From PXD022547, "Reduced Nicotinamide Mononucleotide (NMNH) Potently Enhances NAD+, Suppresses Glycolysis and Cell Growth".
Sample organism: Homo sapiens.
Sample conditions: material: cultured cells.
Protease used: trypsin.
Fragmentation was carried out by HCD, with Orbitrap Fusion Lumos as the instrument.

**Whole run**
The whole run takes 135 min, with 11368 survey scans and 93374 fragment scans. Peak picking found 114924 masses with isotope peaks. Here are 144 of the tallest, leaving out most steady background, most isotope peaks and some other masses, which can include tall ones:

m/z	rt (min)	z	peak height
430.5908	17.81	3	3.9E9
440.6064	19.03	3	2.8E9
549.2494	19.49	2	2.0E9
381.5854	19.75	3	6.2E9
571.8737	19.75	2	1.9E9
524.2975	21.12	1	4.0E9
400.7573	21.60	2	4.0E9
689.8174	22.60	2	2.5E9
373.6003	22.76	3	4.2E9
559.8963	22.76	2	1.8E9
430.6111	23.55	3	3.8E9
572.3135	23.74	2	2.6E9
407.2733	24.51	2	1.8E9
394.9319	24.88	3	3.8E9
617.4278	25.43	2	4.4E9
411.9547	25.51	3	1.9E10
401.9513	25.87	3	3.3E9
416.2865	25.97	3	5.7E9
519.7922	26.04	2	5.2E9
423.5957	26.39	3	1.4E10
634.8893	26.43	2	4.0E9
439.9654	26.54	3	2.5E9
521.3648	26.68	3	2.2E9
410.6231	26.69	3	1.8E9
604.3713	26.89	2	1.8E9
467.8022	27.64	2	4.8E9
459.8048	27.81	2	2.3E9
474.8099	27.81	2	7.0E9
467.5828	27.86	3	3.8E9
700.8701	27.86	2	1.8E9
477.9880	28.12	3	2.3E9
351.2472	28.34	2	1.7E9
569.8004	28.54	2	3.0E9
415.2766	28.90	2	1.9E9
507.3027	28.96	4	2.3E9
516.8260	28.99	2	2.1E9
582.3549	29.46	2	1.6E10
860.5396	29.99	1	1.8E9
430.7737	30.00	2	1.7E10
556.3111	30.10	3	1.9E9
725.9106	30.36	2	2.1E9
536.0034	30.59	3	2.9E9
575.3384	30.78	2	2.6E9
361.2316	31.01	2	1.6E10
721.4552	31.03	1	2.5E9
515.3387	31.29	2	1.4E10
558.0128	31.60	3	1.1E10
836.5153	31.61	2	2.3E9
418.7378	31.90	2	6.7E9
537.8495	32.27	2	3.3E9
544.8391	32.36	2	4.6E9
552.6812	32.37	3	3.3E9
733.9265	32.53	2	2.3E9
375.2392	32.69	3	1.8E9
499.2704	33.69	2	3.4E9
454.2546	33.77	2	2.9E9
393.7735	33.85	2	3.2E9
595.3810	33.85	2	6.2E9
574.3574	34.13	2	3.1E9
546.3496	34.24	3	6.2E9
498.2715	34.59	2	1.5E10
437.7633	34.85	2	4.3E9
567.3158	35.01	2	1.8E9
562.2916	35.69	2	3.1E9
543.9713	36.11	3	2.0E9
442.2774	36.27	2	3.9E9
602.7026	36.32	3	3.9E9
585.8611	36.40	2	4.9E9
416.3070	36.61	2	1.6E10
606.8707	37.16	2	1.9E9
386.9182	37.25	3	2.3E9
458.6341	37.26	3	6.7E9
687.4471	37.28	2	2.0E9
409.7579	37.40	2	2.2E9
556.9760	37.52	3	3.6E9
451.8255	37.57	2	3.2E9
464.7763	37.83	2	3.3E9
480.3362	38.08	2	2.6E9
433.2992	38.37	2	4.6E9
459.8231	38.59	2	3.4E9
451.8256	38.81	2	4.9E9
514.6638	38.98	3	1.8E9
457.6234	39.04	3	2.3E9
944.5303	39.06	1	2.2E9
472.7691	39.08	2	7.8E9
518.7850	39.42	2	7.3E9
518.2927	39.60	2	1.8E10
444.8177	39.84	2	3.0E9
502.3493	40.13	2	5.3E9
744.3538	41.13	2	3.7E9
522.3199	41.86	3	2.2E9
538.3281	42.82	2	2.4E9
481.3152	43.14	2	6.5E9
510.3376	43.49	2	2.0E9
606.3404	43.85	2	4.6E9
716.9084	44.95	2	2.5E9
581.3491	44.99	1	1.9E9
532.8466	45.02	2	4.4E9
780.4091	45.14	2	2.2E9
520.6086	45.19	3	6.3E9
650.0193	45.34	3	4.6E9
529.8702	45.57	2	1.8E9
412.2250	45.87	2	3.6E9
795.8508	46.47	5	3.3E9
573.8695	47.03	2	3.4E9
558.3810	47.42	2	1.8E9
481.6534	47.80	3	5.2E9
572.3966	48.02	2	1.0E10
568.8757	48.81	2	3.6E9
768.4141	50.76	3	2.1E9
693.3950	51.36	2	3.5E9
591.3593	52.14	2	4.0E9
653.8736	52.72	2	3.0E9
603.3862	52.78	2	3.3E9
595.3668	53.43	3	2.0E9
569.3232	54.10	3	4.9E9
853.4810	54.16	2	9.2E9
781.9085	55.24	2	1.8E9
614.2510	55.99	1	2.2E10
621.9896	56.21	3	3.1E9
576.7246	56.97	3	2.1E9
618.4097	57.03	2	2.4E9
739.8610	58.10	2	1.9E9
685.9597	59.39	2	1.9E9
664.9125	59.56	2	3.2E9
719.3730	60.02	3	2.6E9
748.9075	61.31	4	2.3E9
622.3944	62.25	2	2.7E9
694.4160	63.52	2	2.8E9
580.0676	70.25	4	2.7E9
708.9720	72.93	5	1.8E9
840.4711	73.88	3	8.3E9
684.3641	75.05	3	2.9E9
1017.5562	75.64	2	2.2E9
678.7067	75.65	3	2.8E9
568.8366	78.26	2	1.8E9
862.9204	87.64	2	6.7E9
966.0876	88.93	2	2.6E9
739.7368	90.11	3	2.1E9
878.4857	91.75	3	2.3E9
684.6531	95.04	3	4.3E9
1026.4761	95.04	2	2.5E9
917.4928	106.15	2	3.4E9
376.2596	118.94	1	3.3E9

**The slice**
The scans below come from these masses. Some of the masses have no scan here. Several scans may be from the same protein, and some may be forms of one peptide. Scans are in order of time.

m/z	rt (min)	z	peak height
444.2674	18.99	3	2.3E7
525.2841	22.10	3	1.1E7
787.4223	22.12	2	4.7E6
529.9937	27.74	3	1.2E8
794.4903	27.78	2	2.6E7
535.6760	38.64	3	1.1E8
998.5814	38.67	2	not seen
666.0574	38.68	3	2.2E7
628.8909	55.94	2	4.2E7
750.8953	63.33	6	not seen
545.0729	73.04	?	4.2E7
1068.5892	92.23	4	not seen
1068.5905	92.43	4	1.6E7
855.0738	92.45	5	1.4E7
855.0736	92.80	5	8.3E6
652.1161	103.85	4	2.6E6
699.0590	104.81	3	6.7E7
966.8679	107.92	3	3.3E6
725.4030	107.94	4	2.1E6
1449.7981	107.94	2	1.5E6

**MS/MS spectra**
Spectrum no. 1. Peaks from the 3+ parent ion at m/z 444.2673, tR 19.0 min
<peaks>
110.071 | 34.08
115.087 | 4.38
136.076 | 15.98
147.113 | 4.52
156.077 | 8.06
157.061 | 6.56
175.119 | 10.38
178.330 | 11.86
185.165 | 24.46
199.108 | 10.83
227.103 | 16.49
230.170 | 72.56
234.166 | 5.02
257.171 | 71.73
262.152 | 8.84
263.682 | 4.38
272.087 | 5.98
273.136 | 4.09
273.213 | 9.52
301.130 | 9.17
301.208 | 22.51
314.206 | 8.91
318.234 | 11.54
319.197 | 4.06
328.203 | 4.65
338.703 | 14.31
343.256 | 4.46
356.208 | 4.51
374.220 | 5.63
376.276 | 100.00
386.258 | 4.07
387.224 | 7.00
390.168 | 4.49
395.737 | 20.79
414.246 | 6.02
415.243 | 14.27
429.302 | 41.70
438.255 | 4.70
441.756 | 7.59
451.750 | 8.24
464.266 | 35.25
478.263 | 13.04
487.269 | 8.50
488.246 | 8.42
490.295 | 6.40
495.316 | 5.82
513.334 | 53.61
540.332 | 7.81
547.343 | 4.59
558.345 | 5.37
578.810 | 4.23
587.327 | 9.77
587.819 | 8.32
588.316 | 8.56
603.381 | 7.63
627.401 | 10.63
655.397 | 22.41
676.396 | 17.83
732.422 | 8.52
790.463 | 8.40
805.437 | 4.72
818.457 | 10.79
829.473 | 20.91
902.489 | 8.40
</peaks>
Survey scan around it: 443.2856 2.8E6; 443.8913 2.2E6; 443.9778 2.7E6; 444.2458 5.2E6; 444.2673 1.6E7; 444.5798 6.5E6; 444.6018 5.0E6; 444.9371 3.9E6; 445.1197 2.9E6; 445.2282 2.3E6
Annotation:
imm H	110.071
imm Y	136.076
internal PE-CO	199.108
internal PE	227.103
intact tag	230.170
y(2)++	257.171
b(3)++	263.682
internal YH-CO	273.136
internal YH	301.130
b(4)-H2O++	319.197
b(4)++	328.203
y(3)++	338.703
y(1)	376.276
internal PEY	390.168
b(2)	429.302
y(5)++	451.750
b(6)++	478.263
y(2)	513.334
a(4)	627.401
b(4)	655.397
y(3)	676.396
a(5)	790.463
y(4)	805.437
b(5)	818.457
y(5)	902.489
Proposed peptide: AK(tmt)PEYHK(tmt)
Reliability: fairly high
Alternative assignments: n/a

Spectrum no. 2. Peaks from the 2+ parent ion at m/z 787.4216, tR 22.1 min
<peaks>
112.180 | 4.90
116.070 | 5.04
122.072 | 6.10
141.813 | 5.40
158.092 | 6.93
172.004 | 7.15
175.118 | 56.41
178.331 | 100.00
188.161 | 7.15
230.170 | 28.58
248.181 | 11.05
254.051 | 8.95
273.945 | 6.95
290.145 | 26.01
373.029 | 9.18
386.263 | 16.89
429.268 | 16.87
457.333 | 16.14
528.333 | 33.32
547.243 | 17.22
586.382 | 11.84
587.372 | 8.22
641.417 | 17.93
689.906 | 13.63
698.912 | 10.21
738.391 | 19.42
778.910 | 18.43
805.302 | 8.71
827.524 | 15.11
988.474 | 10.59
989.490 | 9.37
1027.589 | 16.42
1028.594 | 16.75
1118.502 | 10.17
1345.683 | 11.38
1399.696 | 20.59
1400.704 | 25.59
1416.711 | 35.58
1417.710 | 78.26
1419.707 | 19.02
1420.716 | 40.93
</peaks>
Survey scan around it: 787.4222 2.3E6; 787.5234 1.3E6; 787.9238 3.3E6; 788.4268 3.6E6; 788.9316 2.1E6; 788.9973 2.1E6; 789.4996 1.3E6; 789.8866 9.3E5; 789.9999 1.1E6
Annotation:
y(1)-NH3	158.092
y(1)	175.118
intact tag	230.170
y(2)	290.145
b(2)	457.333
y(4)	547.243
b(3)	586.382
parent-NH3++	778.910
b(5)	827.524
y(8)	988.474
b(7)	1027.589
b(7) isotope	1028.594
Proposed peptide: VK(tmt)ELQAEQEDR
Reliability: high
Alternative assignments: n/a

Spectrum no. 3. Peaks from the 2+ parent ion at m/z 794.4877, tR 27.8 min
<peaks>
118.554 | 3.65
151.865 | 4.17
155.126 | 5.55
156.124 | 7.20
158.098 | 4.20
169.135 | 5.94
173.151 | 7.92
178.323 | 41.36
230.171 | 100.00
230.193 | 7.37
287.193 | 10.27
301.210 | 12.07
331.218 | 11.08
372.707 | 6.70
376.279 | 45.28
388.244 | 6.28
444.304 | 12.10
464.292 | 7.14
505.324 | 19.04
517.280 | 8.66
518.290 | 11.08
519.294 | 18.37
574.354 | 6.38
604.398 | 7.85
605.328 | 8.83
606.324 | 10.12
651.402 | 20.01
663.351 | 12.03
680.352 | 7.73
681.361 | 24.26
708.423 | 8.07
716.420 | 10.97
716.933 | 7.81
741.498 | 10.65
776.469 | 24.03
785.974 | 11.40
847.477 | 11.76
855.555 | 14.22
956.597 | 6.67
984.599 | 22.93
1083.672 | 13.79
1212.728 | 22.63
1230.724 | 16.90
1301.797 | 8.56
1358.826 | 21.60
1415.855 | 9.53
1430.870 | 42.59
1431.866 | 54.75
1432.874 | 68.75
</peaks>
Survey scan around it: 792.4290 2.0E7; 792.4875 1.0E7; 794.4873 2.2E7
Annotation:
intact tag	230.171
b(1)	287.193
y(1)	376.279
y(2)	505.324
y(3)	604.398
y(7)++	651.402
y(5)	847.477
b(4)	855.555
a(5)	956.597
b(5)	984.599
b(6)	1083.672
y(7)	1301.797
Proposed peptide: (tmt)-GPK(tmt)NEVEK(tmt)
Reliability: high
Alternative assignments: n/a

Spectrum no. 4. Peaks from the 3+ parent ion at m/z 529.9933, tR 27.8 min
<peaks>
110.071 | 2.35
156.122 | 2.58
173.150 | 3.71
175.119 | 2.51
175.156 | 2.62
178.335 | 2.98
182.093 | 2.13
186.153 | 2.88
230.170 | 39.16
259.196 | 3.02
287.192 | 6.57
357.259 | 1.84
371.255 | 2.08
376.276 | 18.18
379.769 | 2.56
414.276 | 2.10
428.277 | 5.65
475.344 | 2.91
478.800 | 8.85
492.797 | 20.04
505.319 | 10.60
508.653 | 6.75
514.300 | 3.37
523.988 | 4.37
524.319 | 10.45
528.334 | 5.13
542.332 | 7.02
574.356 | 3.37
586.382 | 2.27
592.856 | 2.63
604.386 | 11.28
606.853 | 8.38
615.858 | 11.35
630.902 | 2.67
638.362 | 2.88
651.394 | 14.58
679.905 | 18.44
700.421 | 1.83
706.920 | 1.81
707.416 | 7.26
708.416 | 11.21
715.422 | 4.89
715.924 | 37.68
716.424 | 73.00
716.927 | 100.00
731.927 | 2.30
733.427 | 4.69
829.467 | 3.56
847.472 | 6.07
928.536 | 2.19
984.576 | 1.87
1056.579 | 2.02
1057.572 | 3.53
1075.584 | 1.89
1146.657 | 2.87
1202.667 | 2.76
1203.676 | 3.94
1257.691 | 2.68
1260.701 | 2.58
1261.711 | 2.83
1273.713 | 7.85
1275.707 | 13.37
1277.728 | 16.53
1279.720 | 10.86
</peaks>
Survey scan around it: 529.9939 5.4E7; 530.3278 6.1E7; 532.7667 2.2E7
Same neutral mass as scan 3, at another charge and at about the same time. Shared peaks include scan 3's b(1), y(1), y(2), y(3), y(5) and y(7)++.
Annotation:
intact tag	230.170
a(1)	259.196
b(1)	287.192
b(3)++	371.255
y(1)	376.276
b(4)++	428.277
b(5)++	492.797
y(2)	505.319
parent-H2O+++	523.988
parent-NH3+++	524.319
b(6)++	542.332
y(3)-H2O	586.382
y(3)	604.386
b(7)++	606.853
y(7)++	651.394
internal K(tmt)NEV	700.421
y(4)-H2O	715.422
y(4)	733.427
y(5)-H2O	829.467
y(5)	847.472
Proposed peptide: (tmt)-GPK(tmt)NEVEK(tmt)
Reliability: high
Alternative assignments: n/a

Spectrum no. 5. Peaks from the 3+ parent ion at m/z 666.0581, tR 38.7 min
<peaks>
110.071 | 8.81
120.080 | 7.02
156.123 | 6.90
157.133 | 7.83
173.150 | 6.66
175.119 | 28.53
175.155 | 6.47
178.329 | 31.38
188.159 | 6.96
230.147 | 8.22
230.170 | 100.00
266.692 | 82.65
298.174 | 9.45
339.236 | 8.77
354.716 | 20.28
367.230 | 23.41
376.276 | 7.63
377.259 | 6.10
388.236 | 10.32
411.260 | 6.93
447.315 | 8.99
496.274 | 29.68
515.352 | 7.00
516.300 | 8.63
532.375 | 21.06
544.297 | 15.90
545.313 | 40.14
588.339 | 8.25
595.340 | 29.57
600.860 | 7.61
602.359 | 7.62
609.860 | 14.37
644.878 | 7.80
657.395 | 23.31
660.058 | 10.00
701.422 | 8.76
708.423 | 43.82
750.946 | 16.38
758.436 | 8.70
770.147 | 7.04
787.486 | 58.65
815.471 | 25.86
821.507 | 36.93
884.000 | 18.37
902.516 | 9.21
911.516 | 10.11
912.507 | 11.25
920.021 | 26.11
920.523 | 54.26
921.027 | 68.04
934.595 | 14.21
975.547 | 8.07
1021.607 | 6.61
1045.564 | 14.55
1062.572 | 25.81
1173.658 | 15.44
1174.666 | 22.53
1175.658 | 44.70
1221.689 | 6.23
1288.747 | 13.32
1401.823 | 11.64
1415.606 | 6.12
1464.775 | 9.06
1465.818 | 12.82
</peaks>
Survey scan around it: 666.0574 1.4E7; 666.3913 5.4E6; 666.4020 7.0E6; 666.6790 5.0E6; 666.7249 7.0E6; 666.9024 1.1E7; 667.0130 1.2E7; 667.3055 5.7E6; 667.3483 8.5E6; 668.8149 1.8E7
Annotation:
imm H	110.071
y(1)	175.119
intact tag	230.170
y(2)++	266.692
b(3)++	298.174
a(1)	339.236
b(4)++	354.716
b(1)	367.230
y(4)++	388.236
b(5)++	411.260
b(2)	496.274
y(2)-NH3	515.352
y(2)	532.375
y(8)++	588.339
b(3)	595.340
b(9)-H2O++	602.359
y(9)++	644.878
parent-H2O+++	660.058
y(10)++	701.422
b(4)	708.423
y(11)++	750.946
y(4)-NH3	758.436
y(12)++	815.471
b(5)	821.507
b(12)-H2O++	902.516
b(12)++	911.516
b(6)	934.595
y(6)	975.547
b(7)	1021.607
y(7)-NH3	1045.564
y(7)	1062.572
y(8)	1175.658
b(9)	1221.689
y(9)	1288.747
y(10)	1401.823
b(11)	1464.775
Proposed peptide: (tmt)-HEVLLISAEQDK(tmt)R
Reliability: high
Alternative assignments: n/a

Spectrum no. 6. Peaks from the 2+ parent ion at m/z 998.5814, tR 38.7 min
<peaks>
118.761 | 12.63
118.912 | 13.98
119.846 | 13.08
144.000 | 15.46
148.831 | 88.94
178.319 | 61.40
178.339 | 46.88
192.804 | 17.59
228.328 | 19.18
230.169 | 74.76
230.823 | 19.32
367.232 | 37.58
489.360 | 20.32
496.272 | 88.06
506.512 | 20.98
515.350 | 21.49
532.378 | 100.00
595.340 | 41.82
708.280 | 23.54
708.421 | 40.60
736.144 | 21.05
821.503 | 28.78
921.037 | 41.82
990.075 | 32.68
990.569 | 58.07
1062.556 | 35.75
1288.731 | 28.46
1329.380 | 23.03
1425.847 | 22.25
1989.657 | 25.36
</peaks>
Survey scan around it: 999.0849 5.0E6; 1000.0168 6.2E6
Same neutral mass as scan 5, at another charge and at about the same time. Shared peaks include scan 5's b(1), b(2), b(3), b(4), b(5), y(2), y(7) and y(9).
Annotation:
intact tag	230.169
b(1)	367.232
b(2)	496.272
y(2)-NH3	515.350
y(2)	532.378
b(3)	595.340
b(4)	708.421
b(5)	821.503
parent-NH3++	990.075
parent-NH3++ isotope	990.569
y(7)	1062.556
y(9)	1288.731
Proposed peptide: (tmt)-HEVLLISAEQDK(tmt)R
Reliability: high
Alternative assignments: n/a

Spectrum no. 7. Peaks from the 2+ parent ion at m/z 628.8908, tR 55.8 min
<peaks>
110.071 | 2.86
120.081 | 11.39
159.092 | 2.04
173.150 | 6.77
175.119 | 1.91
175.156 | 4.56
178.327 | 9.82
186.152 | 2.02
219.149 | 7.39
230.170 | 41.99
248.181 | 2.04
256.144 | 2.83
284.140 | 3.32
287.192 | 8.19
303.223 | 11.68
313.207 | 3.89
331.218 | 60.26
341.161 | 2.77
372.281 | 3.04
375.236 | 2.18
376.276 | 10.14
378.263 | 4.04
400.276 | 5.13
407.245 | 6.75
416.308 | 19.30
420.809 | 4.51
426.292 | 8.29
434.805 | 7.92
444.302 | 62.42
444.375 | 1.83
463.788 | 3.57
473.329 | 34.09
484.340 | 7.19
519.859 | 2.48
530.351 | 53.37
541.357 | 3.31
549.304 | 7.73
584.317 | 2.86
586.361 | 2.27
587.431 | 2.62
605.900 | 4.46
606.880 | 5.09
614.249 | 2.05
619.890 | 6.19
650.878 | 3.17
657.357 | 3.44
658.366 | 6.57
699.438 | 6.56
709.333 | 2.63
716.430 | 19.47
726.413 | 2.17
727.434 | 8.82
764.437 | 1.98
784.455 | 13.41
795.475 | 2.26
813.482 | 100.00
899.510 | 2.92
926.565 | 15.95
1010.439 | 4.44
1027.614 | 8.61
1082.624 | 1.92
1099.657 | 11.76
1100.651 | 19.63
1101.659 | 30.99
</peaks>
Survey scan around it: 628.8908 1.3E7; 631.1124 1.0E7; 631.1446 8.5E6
Annotation:
imm W	159.092
intact tag	230.170
internal PW-CO	256.144
internal PW	284.140
a(1)	303.223
b(1)	331.218
internal PWG	341.161
y(1)	376.276
y(5)++	407.245
a(2)	416.308
b(2)-H2O	426.292
b(2)	444.302
y(6)++	463.788
y(2)	473.329
y(3)	530.351
b(3)	541.357
parent-H2O++	619.890
a(4)	699.438
y(4)	716.430
b(4)	727.434
b(5)	784.455
y(5)	813.482
y(6)	926.565
Proposed peptide: (tmt)-TLPWGPK(tmt)
Reliability: high
Alternative assignments: n/a

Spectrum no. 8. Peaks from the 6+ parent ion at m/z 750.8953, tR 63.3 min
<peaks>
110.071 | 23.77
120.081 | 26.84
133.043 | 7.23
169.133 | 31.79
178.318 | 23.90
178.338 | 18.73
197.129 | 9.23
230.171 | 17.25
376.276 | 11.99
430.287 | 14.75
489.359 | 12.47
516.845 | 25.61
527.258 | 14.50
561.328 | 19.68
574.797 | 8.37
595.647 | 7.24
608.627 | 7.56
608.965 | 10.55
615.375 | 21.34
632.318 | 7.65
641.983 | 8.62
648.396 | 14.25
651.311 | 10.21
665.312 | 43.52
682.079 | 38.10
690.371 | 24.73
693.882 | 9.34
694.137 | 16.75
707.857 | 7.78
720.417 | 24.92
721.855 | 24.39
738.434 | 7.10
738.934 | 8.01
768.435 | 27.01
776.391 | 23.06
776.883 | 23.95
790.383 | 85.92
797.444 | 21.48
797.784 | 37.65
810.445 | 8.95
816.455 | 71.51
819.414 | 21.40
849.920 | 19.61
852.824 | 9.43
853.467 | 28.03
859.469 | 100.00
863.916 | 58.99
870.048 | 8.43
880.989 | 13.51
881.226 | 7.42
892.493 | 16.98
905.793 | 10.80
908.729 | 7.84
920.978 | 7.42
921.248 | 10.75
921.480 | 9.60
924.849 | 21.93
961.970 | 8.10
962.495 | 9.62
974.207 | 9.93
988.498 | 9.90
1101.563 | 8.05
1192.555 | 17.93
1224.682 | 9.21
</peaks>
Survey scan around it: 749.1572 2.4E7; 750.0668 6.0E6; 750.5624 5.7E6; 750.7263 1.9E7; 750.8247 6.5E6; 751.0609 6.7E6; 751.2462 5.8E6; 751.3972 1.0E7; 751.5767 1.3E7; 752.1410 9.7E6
Annotation:
imm H	110.071
imm F	120.081
imm C(cam)	133.043
internal PV-CO	169.133
internal PV	197.129
intact tag	230.171
y(1)	376.276
b(2)	430.287
y(5)++	516.845
b(12)+++	527.258
b(3)	561.328
b(14)+++	608.627
b(14)+++ isotope	608.965
y(13)+++	615.375
y(14)+++	648.396
b(10)++	665.312
y(15)+++	682.079
b(4)	690.371
y(16)+++	720.417
b(11)++	721.855
y(10)++	738.434
y(10)++ isotope	738.934
y(18)+++	768.435
b(12)++	790.383
y(19)+++	797.444
y(19)+++ isotope	797.784
y(20)+++	816.455
b(5)	819.414
y(21)+++	859.469
b(13)++	863.916
y(22)+++	892.493
y(23)+++	924.849
b(15)++	961.970
b(9)	1192.555
Proposed peptide: (tmt)-SIMEEC(cam)GGVHIHFPVEGSGSDTVVIRGPSSDVEK(tmt)AK(tmt) at M+2
Reliability: high
Alternative assignments: n/a

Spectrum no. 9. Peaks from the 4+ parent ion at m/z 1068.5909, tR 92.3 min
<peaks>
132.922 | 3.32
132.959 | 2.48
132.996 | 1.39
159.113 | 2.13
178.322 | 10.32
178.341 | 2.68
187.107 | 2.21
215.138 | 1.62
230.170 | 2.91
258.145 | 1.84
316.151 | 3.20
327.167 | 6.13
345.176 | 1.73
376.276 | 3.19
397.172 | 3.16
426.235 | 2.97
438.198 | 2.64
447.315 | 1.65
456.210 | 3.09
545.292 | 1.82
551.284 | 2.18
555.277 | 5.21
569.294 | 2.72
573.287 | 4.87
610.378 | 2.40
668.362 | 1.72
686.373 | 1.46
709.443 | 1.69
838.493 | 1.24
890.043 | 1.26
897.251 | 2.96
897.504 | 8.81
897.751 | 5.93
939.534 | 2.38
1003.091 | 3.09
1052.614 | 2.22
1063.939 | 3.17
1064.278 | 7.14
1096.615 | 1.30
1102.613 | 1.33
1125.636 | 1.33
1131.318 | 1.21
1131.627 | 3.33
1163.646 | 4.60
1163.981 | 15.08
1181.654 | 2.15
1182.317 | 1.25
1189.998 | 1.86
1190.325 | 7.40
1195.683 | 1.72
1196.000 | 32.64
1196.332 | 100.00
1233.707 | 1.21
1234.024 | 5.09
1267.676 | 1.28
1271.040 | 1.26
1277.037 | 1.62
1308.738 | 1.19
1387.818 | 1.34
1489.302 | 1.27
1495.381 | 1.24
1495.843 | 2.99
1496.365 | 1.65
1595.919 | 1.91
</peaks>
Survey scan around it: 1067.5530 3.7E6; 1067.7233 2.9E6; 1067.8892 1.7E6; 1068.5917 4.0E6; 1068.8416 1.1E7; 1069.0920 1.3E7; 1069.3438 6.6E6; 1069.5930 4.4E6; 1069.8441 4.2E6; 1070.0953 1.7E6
Annotation:
intact tag	230.170
b(3)	258.145
internal SVE	316.151
b(4)-H2O	327.167
b(4)	345.176
y(1)	376.276
internal PPSD	397.172
b(5)-H2O	426.235
y(2)	447.315
a(6)	545.292
b(6)-H2O	555.277
b(6)	573.287
y(3)	610.378
b(7)-H2O	668.362
b(7)	686.373
y(4)	709.443
y(5)	838.493
y(12)++	890.043
y(6)	939.534
y(14)++	1003.091
y(7)	1052.614
y(25)+++	1063.939
y(25)+++ isotope	1064.278
y(28)+++	1163.646
y(28)+++ isotope	1163.981
y(29)+++	1196.000
y(29)+++ isotope	1196.332
y(30)+++	1233.707
y(10)	1308.738
Proposed peptide: TGVSVEIPPSDSISETVILRGEPEK(tmt)LGQALTEVYAK(tmt)
Reliability: high
Alternative assignments: n/a

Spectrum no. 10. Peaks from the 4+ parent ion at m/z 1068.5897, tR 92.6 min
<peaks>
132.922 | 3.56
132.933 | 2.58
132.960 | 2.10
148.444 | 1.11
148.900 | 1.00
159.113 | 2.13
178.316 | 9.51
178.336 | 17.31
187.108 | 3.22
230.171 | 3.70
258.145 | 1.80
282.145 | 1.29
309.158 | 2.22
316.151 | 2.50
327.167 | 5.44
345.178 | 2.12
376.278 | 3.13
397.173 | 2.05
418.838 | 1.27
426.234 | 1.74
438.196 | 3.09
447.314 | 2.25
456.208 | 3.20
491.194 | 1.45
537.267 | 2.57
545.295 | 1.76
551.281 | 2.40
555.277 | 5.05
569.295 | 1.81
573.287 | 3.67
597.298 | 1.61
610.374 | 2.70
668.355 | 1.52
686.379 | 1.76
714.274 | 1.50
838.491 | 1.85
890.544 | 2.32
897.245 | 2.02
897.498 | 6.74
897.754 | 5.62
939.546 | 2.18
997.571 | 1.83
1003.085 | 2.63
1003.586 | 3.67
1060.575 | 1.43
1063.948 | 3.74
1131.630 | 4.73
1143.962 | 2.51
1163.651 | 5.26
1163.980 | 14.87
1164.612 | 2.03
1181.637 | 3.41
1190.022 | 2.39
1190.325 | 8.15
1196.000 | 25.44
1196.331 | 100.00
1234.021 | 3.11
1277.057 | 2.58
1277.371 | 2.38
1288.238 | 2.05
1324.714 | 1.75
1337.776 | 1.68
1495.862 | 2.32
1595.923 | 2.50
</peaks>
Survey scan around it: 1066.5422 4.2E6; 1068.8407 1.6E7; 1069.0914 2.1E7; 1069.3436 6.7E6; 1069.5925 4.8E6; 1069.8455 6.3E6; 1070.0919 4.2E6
The same precursor as scan 9 and at about the same time. The peaks in common include that scan's y(2), y(3), y(5), y(6), y(14)++, y(25)+++, y(28)+++ and y(29)+++.
Annotation:
intact tag	230.171
b(3)	258.145
internal PPS	282.145
internal SVE	316.151
b(4)-H2O	327.167
b(4)	345.178
y(1)	376.278
internal PPSD	397.173
b(5)-H2O	426.234
y(2)	447.314
a(6)	545.295
b(6)-H2O	555.277
b(6)	573.287
y(3)	610.374
b(7)-H2O	668.355
b(7)	686.379
y(5)	838.491
y(6)	939.546
y(14)++	1003.085
y(14)++ isotope	1003.586
b(21)-H2O++	1060.575
y(25)+++	1063.948
y(28)+++	1163.651
y(28)+++ isotope	1163.980
y(29)+++	1196.000
y(29)+++ isotope	1196.331
Proposed peptide: TGVSVEIPPSDSISETVILRGEPEK(tmt)LGQALTEVYAK(tmt)
Reliability: fairly high
Alternative assignments: n/a

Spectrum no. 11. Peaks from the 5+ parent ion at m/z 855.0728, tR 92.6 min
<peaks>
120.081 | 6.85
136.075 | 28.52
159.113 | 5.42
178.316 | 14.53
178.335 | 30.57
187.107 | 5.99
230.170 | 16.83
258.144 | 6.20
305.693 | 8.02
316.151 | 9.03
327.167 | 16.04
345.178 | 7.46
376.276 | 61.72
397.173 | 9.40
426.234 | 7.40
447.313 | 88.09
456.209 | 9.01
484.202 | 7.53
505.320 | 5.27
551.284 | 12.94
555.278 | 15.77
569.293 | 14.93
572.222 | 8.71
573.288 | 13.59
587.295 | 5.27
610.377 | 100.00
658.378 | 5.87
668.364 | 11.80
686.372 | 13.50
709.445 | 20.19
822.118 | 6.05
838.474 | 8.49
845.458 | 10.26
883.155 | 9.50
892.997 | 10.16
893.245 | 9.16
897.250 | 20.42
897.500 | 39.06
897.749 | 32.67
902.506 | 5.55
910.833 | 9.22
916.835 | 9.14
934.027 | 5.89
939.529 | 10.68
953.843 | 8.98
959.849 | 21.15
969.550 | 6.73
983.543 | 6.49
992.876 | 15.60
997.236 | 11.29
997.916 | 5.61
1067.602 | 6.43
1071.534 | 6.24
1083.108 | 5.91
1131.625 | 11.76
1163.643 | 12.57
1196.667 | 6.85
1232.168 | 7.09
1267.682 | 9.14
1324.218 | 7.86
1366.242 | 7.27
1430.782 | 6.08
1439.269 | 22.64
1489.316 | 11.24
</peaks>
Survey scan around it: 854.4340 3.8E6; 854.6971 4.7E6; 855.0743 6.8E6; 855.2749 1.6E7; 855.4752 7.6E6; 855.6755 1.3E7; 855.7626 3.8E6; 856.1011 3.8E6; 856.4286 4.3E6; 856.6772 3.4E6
The same neutral mass as scan 10, in a different charge state and at about the same time. Shared peaks include that scan's b(4), b(6), b(7), y(1), y(2), y(3), y(6) and y(28)+++.
Annotation:
imm Y	136.075
internal VS-CO	159.113
internal VS	187.107
intact tag	230.170
b(3)	258.144
y(3)++	305.693
internal SVE	316.151
b(4)-H2O	327.167
b(4)	345.178
y(1)	376.276
internal PPSD	397.173
b(5)-H2O	426.234
y(2)	447.313
internal PPSDS	484.202
b(6)-H2O	555.278
b(6)	573.288
y(3)	610.377
a(7)	658.378
b(7)-H2O	668.364
b(7)	686.372
y(4)	709.445
y(6)	939.529
y(23)+++	997.236
y(15)++	1067.602
y(28)+++	1163.643
Proposed peptide: TGVSVEIPPSDSISETVILRGEPEK(tmt)LGQALTEVYAK(tmt)
Reliability: fairly high
Alternative assignments: n/a

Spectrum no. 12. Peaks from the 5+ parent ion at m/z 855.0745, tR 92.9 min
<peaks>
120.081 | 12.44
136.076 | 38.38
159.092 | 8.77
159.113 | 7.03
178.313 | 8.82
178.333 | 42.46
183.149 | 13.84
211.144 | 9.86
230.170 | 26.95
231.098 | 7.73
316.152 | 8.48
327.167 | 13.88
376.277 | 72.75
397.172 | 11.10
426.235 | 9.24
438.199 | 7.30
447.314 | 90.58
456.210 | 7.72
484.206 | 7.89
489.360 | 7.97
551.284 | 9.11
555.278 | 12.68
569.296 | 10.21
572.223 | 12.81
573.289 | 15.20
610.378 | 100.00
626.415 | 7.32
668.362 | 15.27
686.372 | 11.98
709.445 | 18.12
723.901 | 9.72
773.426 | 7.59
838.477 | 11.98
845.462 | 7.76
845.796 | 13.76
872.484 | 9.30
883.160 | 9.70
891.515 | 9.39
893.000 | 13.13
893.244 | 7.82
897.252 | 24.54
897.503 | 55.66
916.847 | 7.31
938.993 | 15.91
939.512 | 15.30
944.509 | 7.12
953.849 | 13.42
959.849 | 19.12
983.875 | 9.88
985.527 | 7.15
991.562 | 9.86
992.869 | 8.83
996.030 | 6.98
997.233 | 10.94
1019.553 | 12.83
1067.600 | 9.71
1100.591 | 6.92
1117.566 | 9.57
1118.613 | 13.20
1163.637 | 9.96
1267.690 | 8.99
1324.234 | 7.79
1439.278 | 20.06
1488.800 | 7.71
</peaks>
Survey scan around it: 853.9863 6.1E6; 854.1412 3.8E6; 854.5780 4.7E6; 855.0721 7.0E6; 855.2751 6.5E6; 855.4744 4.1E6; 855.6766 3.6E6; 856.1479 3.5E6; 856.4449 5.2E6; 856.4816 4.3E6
Same neutral mass as scan 9, at another charge. Shared peaks include that scan's b(6), b(7), y(1), y(2), y(3), y(4), y(5) and y(28)+++.
Annotation:
imm Y	136.076
internal IP-CO	183.149
internal IP	211.144
intact tag	230.170
internal ET	231.098
internal SVE	316.152
b(4)-H2O	327.167
y(1)	376.277
internal PPSD	397.172
b(5)-H2O	426.235
y(2)	447.314
internal PPSDS	484.206
b(6)-H2O	555.278
b(6)	573.289
y(3)	610.378
b(7)-H2O	668.362
b(7)	686.372
y(4)	709.445
y(5)	838.477
y(20)+++	891.515
y(23)+++	997.233
y(15)++	1067.600
y(28)+++	1163.637
Proposed peptide: TGVSVEIPPSDSISETVILRGEPEK(tmt)LGQALTEVYAK(tmt)
Reliability: fairly high
Alternative assignments: n/a

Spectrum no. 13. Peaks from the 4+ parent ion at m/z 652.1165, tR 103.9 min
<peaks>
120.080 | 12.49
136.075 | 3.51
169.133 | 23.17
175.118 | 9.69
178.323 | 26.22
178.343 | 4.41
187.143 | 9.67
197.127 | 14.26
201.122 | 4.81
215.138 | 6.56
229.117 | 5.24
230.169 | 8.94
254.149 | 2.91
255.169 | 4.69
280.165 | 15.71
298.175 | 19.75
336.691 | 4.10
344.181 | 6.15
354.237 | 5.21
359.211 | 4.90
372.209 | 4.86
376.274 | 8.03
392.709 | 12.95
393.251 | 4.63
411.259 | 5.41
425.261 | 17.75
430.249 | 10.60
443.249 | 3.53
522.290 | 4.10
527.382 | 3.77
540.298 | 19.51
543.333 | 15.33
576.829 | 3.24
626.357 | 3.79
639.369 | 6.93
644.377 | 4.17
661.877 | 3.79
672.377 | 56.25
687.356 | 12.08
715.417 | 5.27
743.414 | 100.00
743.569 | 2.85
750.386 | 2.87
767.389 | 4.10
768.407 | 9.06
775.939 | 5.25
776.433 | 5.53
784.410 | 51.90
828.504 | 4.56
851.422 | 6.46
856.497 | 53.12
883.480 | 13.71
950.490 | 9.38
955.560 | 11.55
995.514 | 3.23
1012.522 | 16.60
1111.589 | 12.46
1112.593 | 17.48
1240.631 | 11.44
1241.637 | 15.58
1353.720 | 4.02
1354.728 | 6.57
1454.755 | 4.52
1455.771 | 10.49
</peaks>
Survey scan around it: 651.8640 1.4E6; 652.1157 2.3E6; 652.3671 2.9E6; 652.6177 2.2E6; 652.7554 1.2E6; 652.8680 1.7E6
Annotation:
imm F	120.080
internal VP-CO	169.133
y(1)	175.118
internal TI-CO	187.143
internal VP	197.127
internal VT	201.122
internal TI	215.138
internal EV	229.117
intact tag	230.169
internal PVT-H2O	280.165
internal PVT	298.175
y(5)++	344.181
b(1)	359.211
y(6)++	392.709
internal PVTI	411.259
y(3)	425.261
b(2)	430.249
internal VTIE	443.249
b(3)	543.333
internal PVTIEV	639.369
a(4)	644.377
b(4)	672.377
y(5)	687.356
a(5)	715.417
b(5)	743.414
y(6)-NH3	767.389
y(13)-H2O++	768.407
y(6)	784.410
a(6)	828.504
b(6)	856.497
y(7)	883.480
b(7)	955.560
y(8)	1012.522
y(9)	1111.589
y(10)	1240.631
y(10) isotope	1241.637
y(11)	1353.720
y(11) isotope	1354.728
y(12)	1454.755
Proposed peptide: (tmt)-EALEALVPVTIEVEVPFDLHR
Reliability: high
Alternative assignments: n/a

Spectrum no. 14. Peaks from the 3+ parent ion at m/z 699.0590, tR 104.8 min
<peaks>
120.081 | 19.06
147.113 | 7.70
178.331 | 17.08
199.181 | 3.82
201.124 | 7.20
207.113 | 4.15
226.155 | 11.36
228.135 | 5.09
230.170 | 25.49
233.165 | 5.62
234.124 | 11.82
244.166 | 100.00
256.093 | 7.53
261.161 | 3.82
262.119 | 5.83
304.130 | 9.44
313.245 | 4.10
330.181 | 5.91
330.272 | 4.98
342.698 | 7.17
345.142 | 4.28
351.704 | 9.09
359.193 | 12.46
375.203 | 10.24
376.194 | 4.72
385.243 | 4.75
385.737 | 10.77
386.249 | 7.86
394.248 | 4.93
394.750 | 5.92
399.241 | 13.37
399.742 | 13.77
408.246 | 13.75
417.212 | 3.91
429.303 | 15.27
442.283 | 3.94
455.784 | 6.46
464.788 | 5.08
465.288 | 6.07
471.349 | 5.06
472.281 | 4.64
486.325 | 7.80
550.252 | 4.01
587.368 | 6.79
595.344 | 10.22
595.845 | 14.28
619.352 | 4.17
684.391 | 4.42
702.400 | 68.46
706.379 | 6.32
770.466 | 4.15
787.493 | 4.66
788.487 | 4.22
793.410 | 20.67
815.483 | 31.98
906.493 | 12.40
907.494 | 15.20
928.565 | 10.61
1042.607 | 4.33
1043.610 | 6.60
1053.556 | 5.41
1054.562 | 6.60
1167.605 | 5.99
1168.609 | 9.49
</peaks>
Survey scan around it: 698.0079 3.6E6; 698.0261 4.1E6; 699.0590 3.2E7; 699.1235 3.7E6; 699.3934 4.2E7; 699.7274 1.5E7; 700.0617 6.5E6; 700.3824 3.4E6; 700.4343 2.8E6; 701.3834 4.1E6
Annotation:
imm F	120.081
intact tag	230.170
internal INF	375.203
y(2)-H2O	486.325
b(4)-H2O	684.391
b(4)	702.400
a(5)	787.493
b(5)	815.483
y(6)	906.493
b(6)	928.565
b(7)	1042.607
y(7)	1053.556
y(7) isotope	1054.562
y(8)	1167.605
Proposed peptide: (tmt)-FPEVIINFPDPAQK(tmt) plus a sodium ion in place of a proton (+21.982 Da), site not determined
Reliability: low
Alternative assignments: n/a

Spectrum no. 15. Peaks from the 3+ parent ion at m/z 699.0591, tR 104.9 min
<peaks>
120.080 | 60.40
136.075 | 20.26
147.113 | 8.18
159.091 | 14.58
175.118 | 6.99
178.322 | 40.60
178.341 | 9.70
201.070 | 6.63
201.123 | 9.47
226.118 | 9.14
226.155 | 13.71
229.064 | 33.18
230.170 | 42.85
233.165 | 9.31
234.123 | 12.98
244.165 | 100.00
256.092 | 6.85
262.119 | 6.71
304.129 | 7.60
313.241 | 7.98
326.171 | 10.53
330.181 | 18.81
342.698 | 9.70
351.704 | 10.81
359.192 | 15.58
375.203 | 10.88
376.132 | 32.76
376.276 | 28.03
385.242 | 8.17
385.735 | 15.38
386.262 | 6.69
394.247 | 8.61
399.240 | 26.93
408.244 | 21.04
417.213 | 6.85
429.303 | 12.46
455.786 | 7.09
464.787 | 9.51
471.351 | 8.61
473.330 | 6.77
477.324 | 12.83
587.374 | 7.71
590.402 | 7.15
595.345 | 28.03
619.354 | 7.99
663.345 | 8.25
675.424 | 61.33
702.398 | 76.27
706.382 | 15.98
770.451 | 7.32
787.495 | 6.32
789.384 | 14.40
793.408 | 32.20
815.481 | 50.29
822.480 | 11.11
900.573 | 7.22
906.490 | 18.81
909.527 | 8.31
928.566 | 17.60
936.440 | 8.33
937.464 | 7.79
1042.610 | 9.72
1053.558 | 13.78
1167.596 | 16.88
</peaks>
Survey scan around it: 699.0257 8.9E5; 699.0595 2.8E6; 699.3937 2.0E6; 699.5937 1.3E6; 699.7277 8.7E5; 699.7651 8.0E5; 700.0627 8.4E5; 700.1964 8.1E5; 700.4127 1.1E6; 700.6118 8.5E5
Annotation:
imm F	120.080
intact tag	230.170
internal PEV	326.171
internal INF	375.203
y(1)	376.276
b(4)	702.398
a(5)	787.495
b(5)	815.481
a(6)	900.573
y(6)	906.490
b(6)	928.566
b(7)	1042.610
y(7)	1053.558
y(8)	1167.596
Proposed peptide: (tmt)-FPEVIINFPDPAQK(tmt) plus a sodium ion in place of a proton (+21.982 Da), site not determined
Reliability: low
Alternative assignments: n/a

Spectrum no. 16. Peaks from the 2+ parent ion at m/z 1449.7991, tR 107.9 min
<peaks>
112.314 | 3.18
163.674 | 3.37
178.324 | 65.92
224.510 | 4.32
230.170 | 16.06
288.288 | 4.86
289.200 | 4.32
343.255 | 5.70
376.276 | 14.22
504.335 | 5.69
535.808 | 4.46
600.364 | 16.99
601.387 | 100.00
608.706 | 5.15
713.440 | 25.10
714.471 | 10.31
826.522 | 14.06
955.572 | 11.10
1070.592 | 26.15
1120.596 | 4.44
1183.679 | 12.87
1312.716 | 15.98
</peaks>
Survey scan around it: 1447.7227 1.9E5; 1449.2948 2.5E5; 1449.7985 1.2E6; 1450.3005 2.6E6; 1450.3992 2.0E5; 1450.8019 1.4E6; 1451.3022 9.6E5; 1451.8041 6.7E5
Annotation:
intact tag	230.170
b(1)	343.255
y(1)	376.276
y(2)	504.335
y(3)	601.387
b(4)	713.440
y(4)	714.471
b(5)	826.522
b(6)	955.572
b(7)	1070.592
b(8)	1183.679
b(9)	1312.716
Proposed peptide: (tmt)-IQEIIEDLEAQVTLEC(cam)AIPQK(tmt)
Reliability: high
Alternative assignments: n/a

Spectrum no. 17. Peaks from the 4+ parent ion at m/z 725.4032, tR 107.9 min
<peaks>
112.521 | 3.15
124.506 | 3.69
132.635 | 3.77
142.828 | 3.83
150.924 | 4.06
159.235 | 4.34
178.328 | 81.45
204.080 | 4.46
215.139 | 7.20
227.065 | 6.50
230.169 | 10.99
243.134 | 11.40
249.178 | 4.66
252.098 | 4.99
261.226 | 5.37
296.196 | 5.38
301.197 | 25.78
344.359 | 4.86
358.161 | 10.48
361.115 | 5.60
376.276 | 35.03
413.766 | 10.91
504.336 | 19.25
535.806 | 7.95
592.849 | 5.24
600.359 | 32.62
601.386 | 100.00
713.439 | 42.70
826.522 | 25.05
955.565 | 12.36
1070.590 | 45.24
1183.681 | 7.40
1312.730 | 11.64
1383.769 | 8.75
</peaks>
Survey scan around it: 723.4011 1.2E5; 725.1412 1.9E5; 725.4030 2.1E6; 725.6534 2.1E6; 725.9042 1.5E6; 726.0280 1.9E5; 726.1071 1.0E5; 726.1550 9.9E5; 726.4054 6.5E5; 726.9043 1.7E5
Same neutral mass as scan 16, at another charge and at about the same time. Shared peaks include scan 16's b(5), b(6), b(7), b(8), b(9), y(1), y(2) and y(3).
Annotation:
internal TL	215.139
intact tag	230.169
internal EI	243.134
y(3)++	301.197
internal IED	358.161
internal EC(cam)A	361.115
y(1)	376.276
y(2)	504.336
b(3)	600.359
y(3)	601.386
b(4)	713.439
b(5)	826.522
b(6)	955.565
b(7)	1070.590
b(8)	1183.681
b(9)	1312.730
b(10)	1383.769
Proposed peptide: (tmt)-IQEIIEDLEAQVTLEC(cam)AIPQK(tmt)
Reliability: high
Alternative assignments: n/a

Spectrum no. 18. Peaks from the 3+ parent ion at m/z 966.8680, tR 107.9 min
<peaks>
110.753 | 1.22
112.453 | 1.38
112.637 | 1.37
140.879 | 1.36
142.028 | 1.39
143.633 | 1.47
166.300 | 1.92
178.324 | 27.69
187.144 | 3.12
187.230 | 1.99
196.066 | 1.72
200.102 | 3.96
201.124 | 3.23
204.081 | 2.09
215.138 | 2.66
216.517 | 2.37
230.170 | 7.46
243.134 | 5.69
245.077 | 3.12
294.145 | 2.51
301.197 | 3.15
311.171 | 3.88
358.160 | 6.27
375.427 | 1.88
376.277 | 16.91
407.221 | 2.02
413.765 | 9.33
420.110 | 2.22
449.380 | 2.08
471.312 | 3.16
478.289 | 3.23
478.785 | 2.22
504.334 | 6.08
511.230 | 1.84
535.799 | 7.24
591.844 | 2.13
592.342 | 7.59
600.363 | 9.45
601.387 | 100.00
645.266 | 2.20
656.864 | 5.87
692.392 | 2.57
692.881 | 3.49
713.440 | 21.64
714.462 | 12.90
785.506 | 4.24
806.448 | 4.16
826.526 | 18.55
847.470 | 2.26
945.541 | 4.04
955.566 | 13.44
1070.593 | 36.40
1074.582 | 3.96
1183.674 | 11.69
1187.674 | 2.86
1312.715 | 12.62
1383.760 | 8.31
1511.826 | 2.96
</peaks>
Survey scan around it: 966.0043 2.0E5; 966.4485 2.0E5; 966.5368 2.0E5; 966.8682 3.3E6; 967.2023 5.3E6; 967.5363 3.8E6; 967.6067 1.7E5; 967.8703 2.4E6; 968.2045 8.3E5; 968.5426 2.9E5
The same neutral mass as scan 16, at another charge and at about the same time. Shared peaks include that scan's b(6), b(7), b(8), b(9), y(1), y(2), y(3) and y(4).
Annotation:
internal TL-CO	187.144
internal AQ	200.102
internal VT	201.124
internal TL	215.138
intact tag	230.170
internal EI	243.134
internal ED	245.077
y(3)++	301.197
internal IED	358.160
y(1)	376.277
b(2)	471.312
y(2)	504.334
b(3)	600.363
y(3)	601.387
b(4)	713.440
y(4)	714.462
y(5)	785.506
b(5)	826.526
y(6)	945.541
b(6)	955.566
b(7)	1070.593
y(7)	1074.582
b(8)	1183.674
y(8)	1187.674
b(9)	1312.715
b(10)	1383.760
b(11)	1511.826
Proposed peptide: (tmt)-IQEIIEDLEAQVTLEC(cam)AIPQK(tmt)
Reliability: high
Alternative assignments: n/a

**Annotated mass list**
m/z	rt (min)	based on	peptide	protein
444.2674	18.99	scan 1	AK(tmt)PEYHK(tmt)	HDLBP
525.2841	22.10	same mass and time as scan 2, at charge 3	VK(tmt)ELQAEQEDR	HDLBP
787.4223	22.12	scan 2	VK(tmt)ELQAEQEDR	HDLBP
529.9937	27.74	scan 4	(tmt)-GPK(tmt)NEVEK(tmt)	HDLBP
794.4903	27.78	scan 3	(tmt)-GPK(tmt)NEVEK(tmt)	HDLBP
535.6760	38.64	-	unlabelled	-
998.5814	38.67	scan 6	(tmt)-HEVLLISAEQDK(tmt)R	HDLBP
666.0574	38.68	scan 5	(tmt)-HEVLLISAEQDK(tmt)R	HDLBP
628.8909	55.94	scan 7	(tmt)-TLPWGPK(tmt)	HDLBP
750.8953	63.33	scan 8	(tmt)-SIMEEC(cam)GGVHIHFPVEGSGSDTVVIRGPSSDVEK(tmt)AK(tmt) at M+2	HDLBP
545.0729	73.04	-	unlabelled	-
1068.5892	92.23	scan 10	TGVSVEIPPSDSISETVILRGEPEK(tmt)LGQALTEVYAK(tmt)	HDLBP
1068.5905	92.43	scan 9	TGVSVEIPPSDSISETVILRGEPEK(tmt)LGQALTEVYAK(tmt)	HDLBP
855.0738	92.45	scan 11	TGVSVEIPPSDSISETVILRGEPEK(tmt)LGQALTEVYAK(tmt)	HDLBP
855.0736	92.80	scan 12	TGVSVEIPPSDSISETVILRGEPEK(tmt)LGQALTEVYAK(tmt)	HDLBP
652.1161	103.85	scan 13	(tmt)-EALEALVPVTIEVEVPFDLHR	HDLBP
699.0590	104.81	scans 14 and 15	(tmt)-FPEVIINFPDPAQK(tmt) and a sodium ion in place of a proton (+21.982 Da), position not fixed by the fragments (only a guess)	HDLBP, if the peptide is right
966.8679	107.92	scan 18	(tmt)-IQEIIEDLEAQVTLEC(cam)AIPQK(tmt)	HDLBP
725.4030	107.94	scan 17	(tmt)-IQEIIEDLEAQVTLEC(cam)AIPQK(tmt)	HDLBP
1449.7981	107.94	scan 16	(tmt)-IQEIIEDLEAQVTLEC(cam)AIPQK(tmt)	HDLBP

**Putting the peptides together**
- Scans 1, 2, 3, 4, 5, 6, 7, 8, 9, 10, 11, 12, 13, 16, 17 and 18: 9 peptides of Vigilin (HDLBP, Q00341). These scans cover residues 210-222, 325-360, 558-565, 678-713, 734-740, 863-883, 965-985, 1038-1048 and 1261-1267 of its 1268 residues. Scans 14 and 15 may belong here too.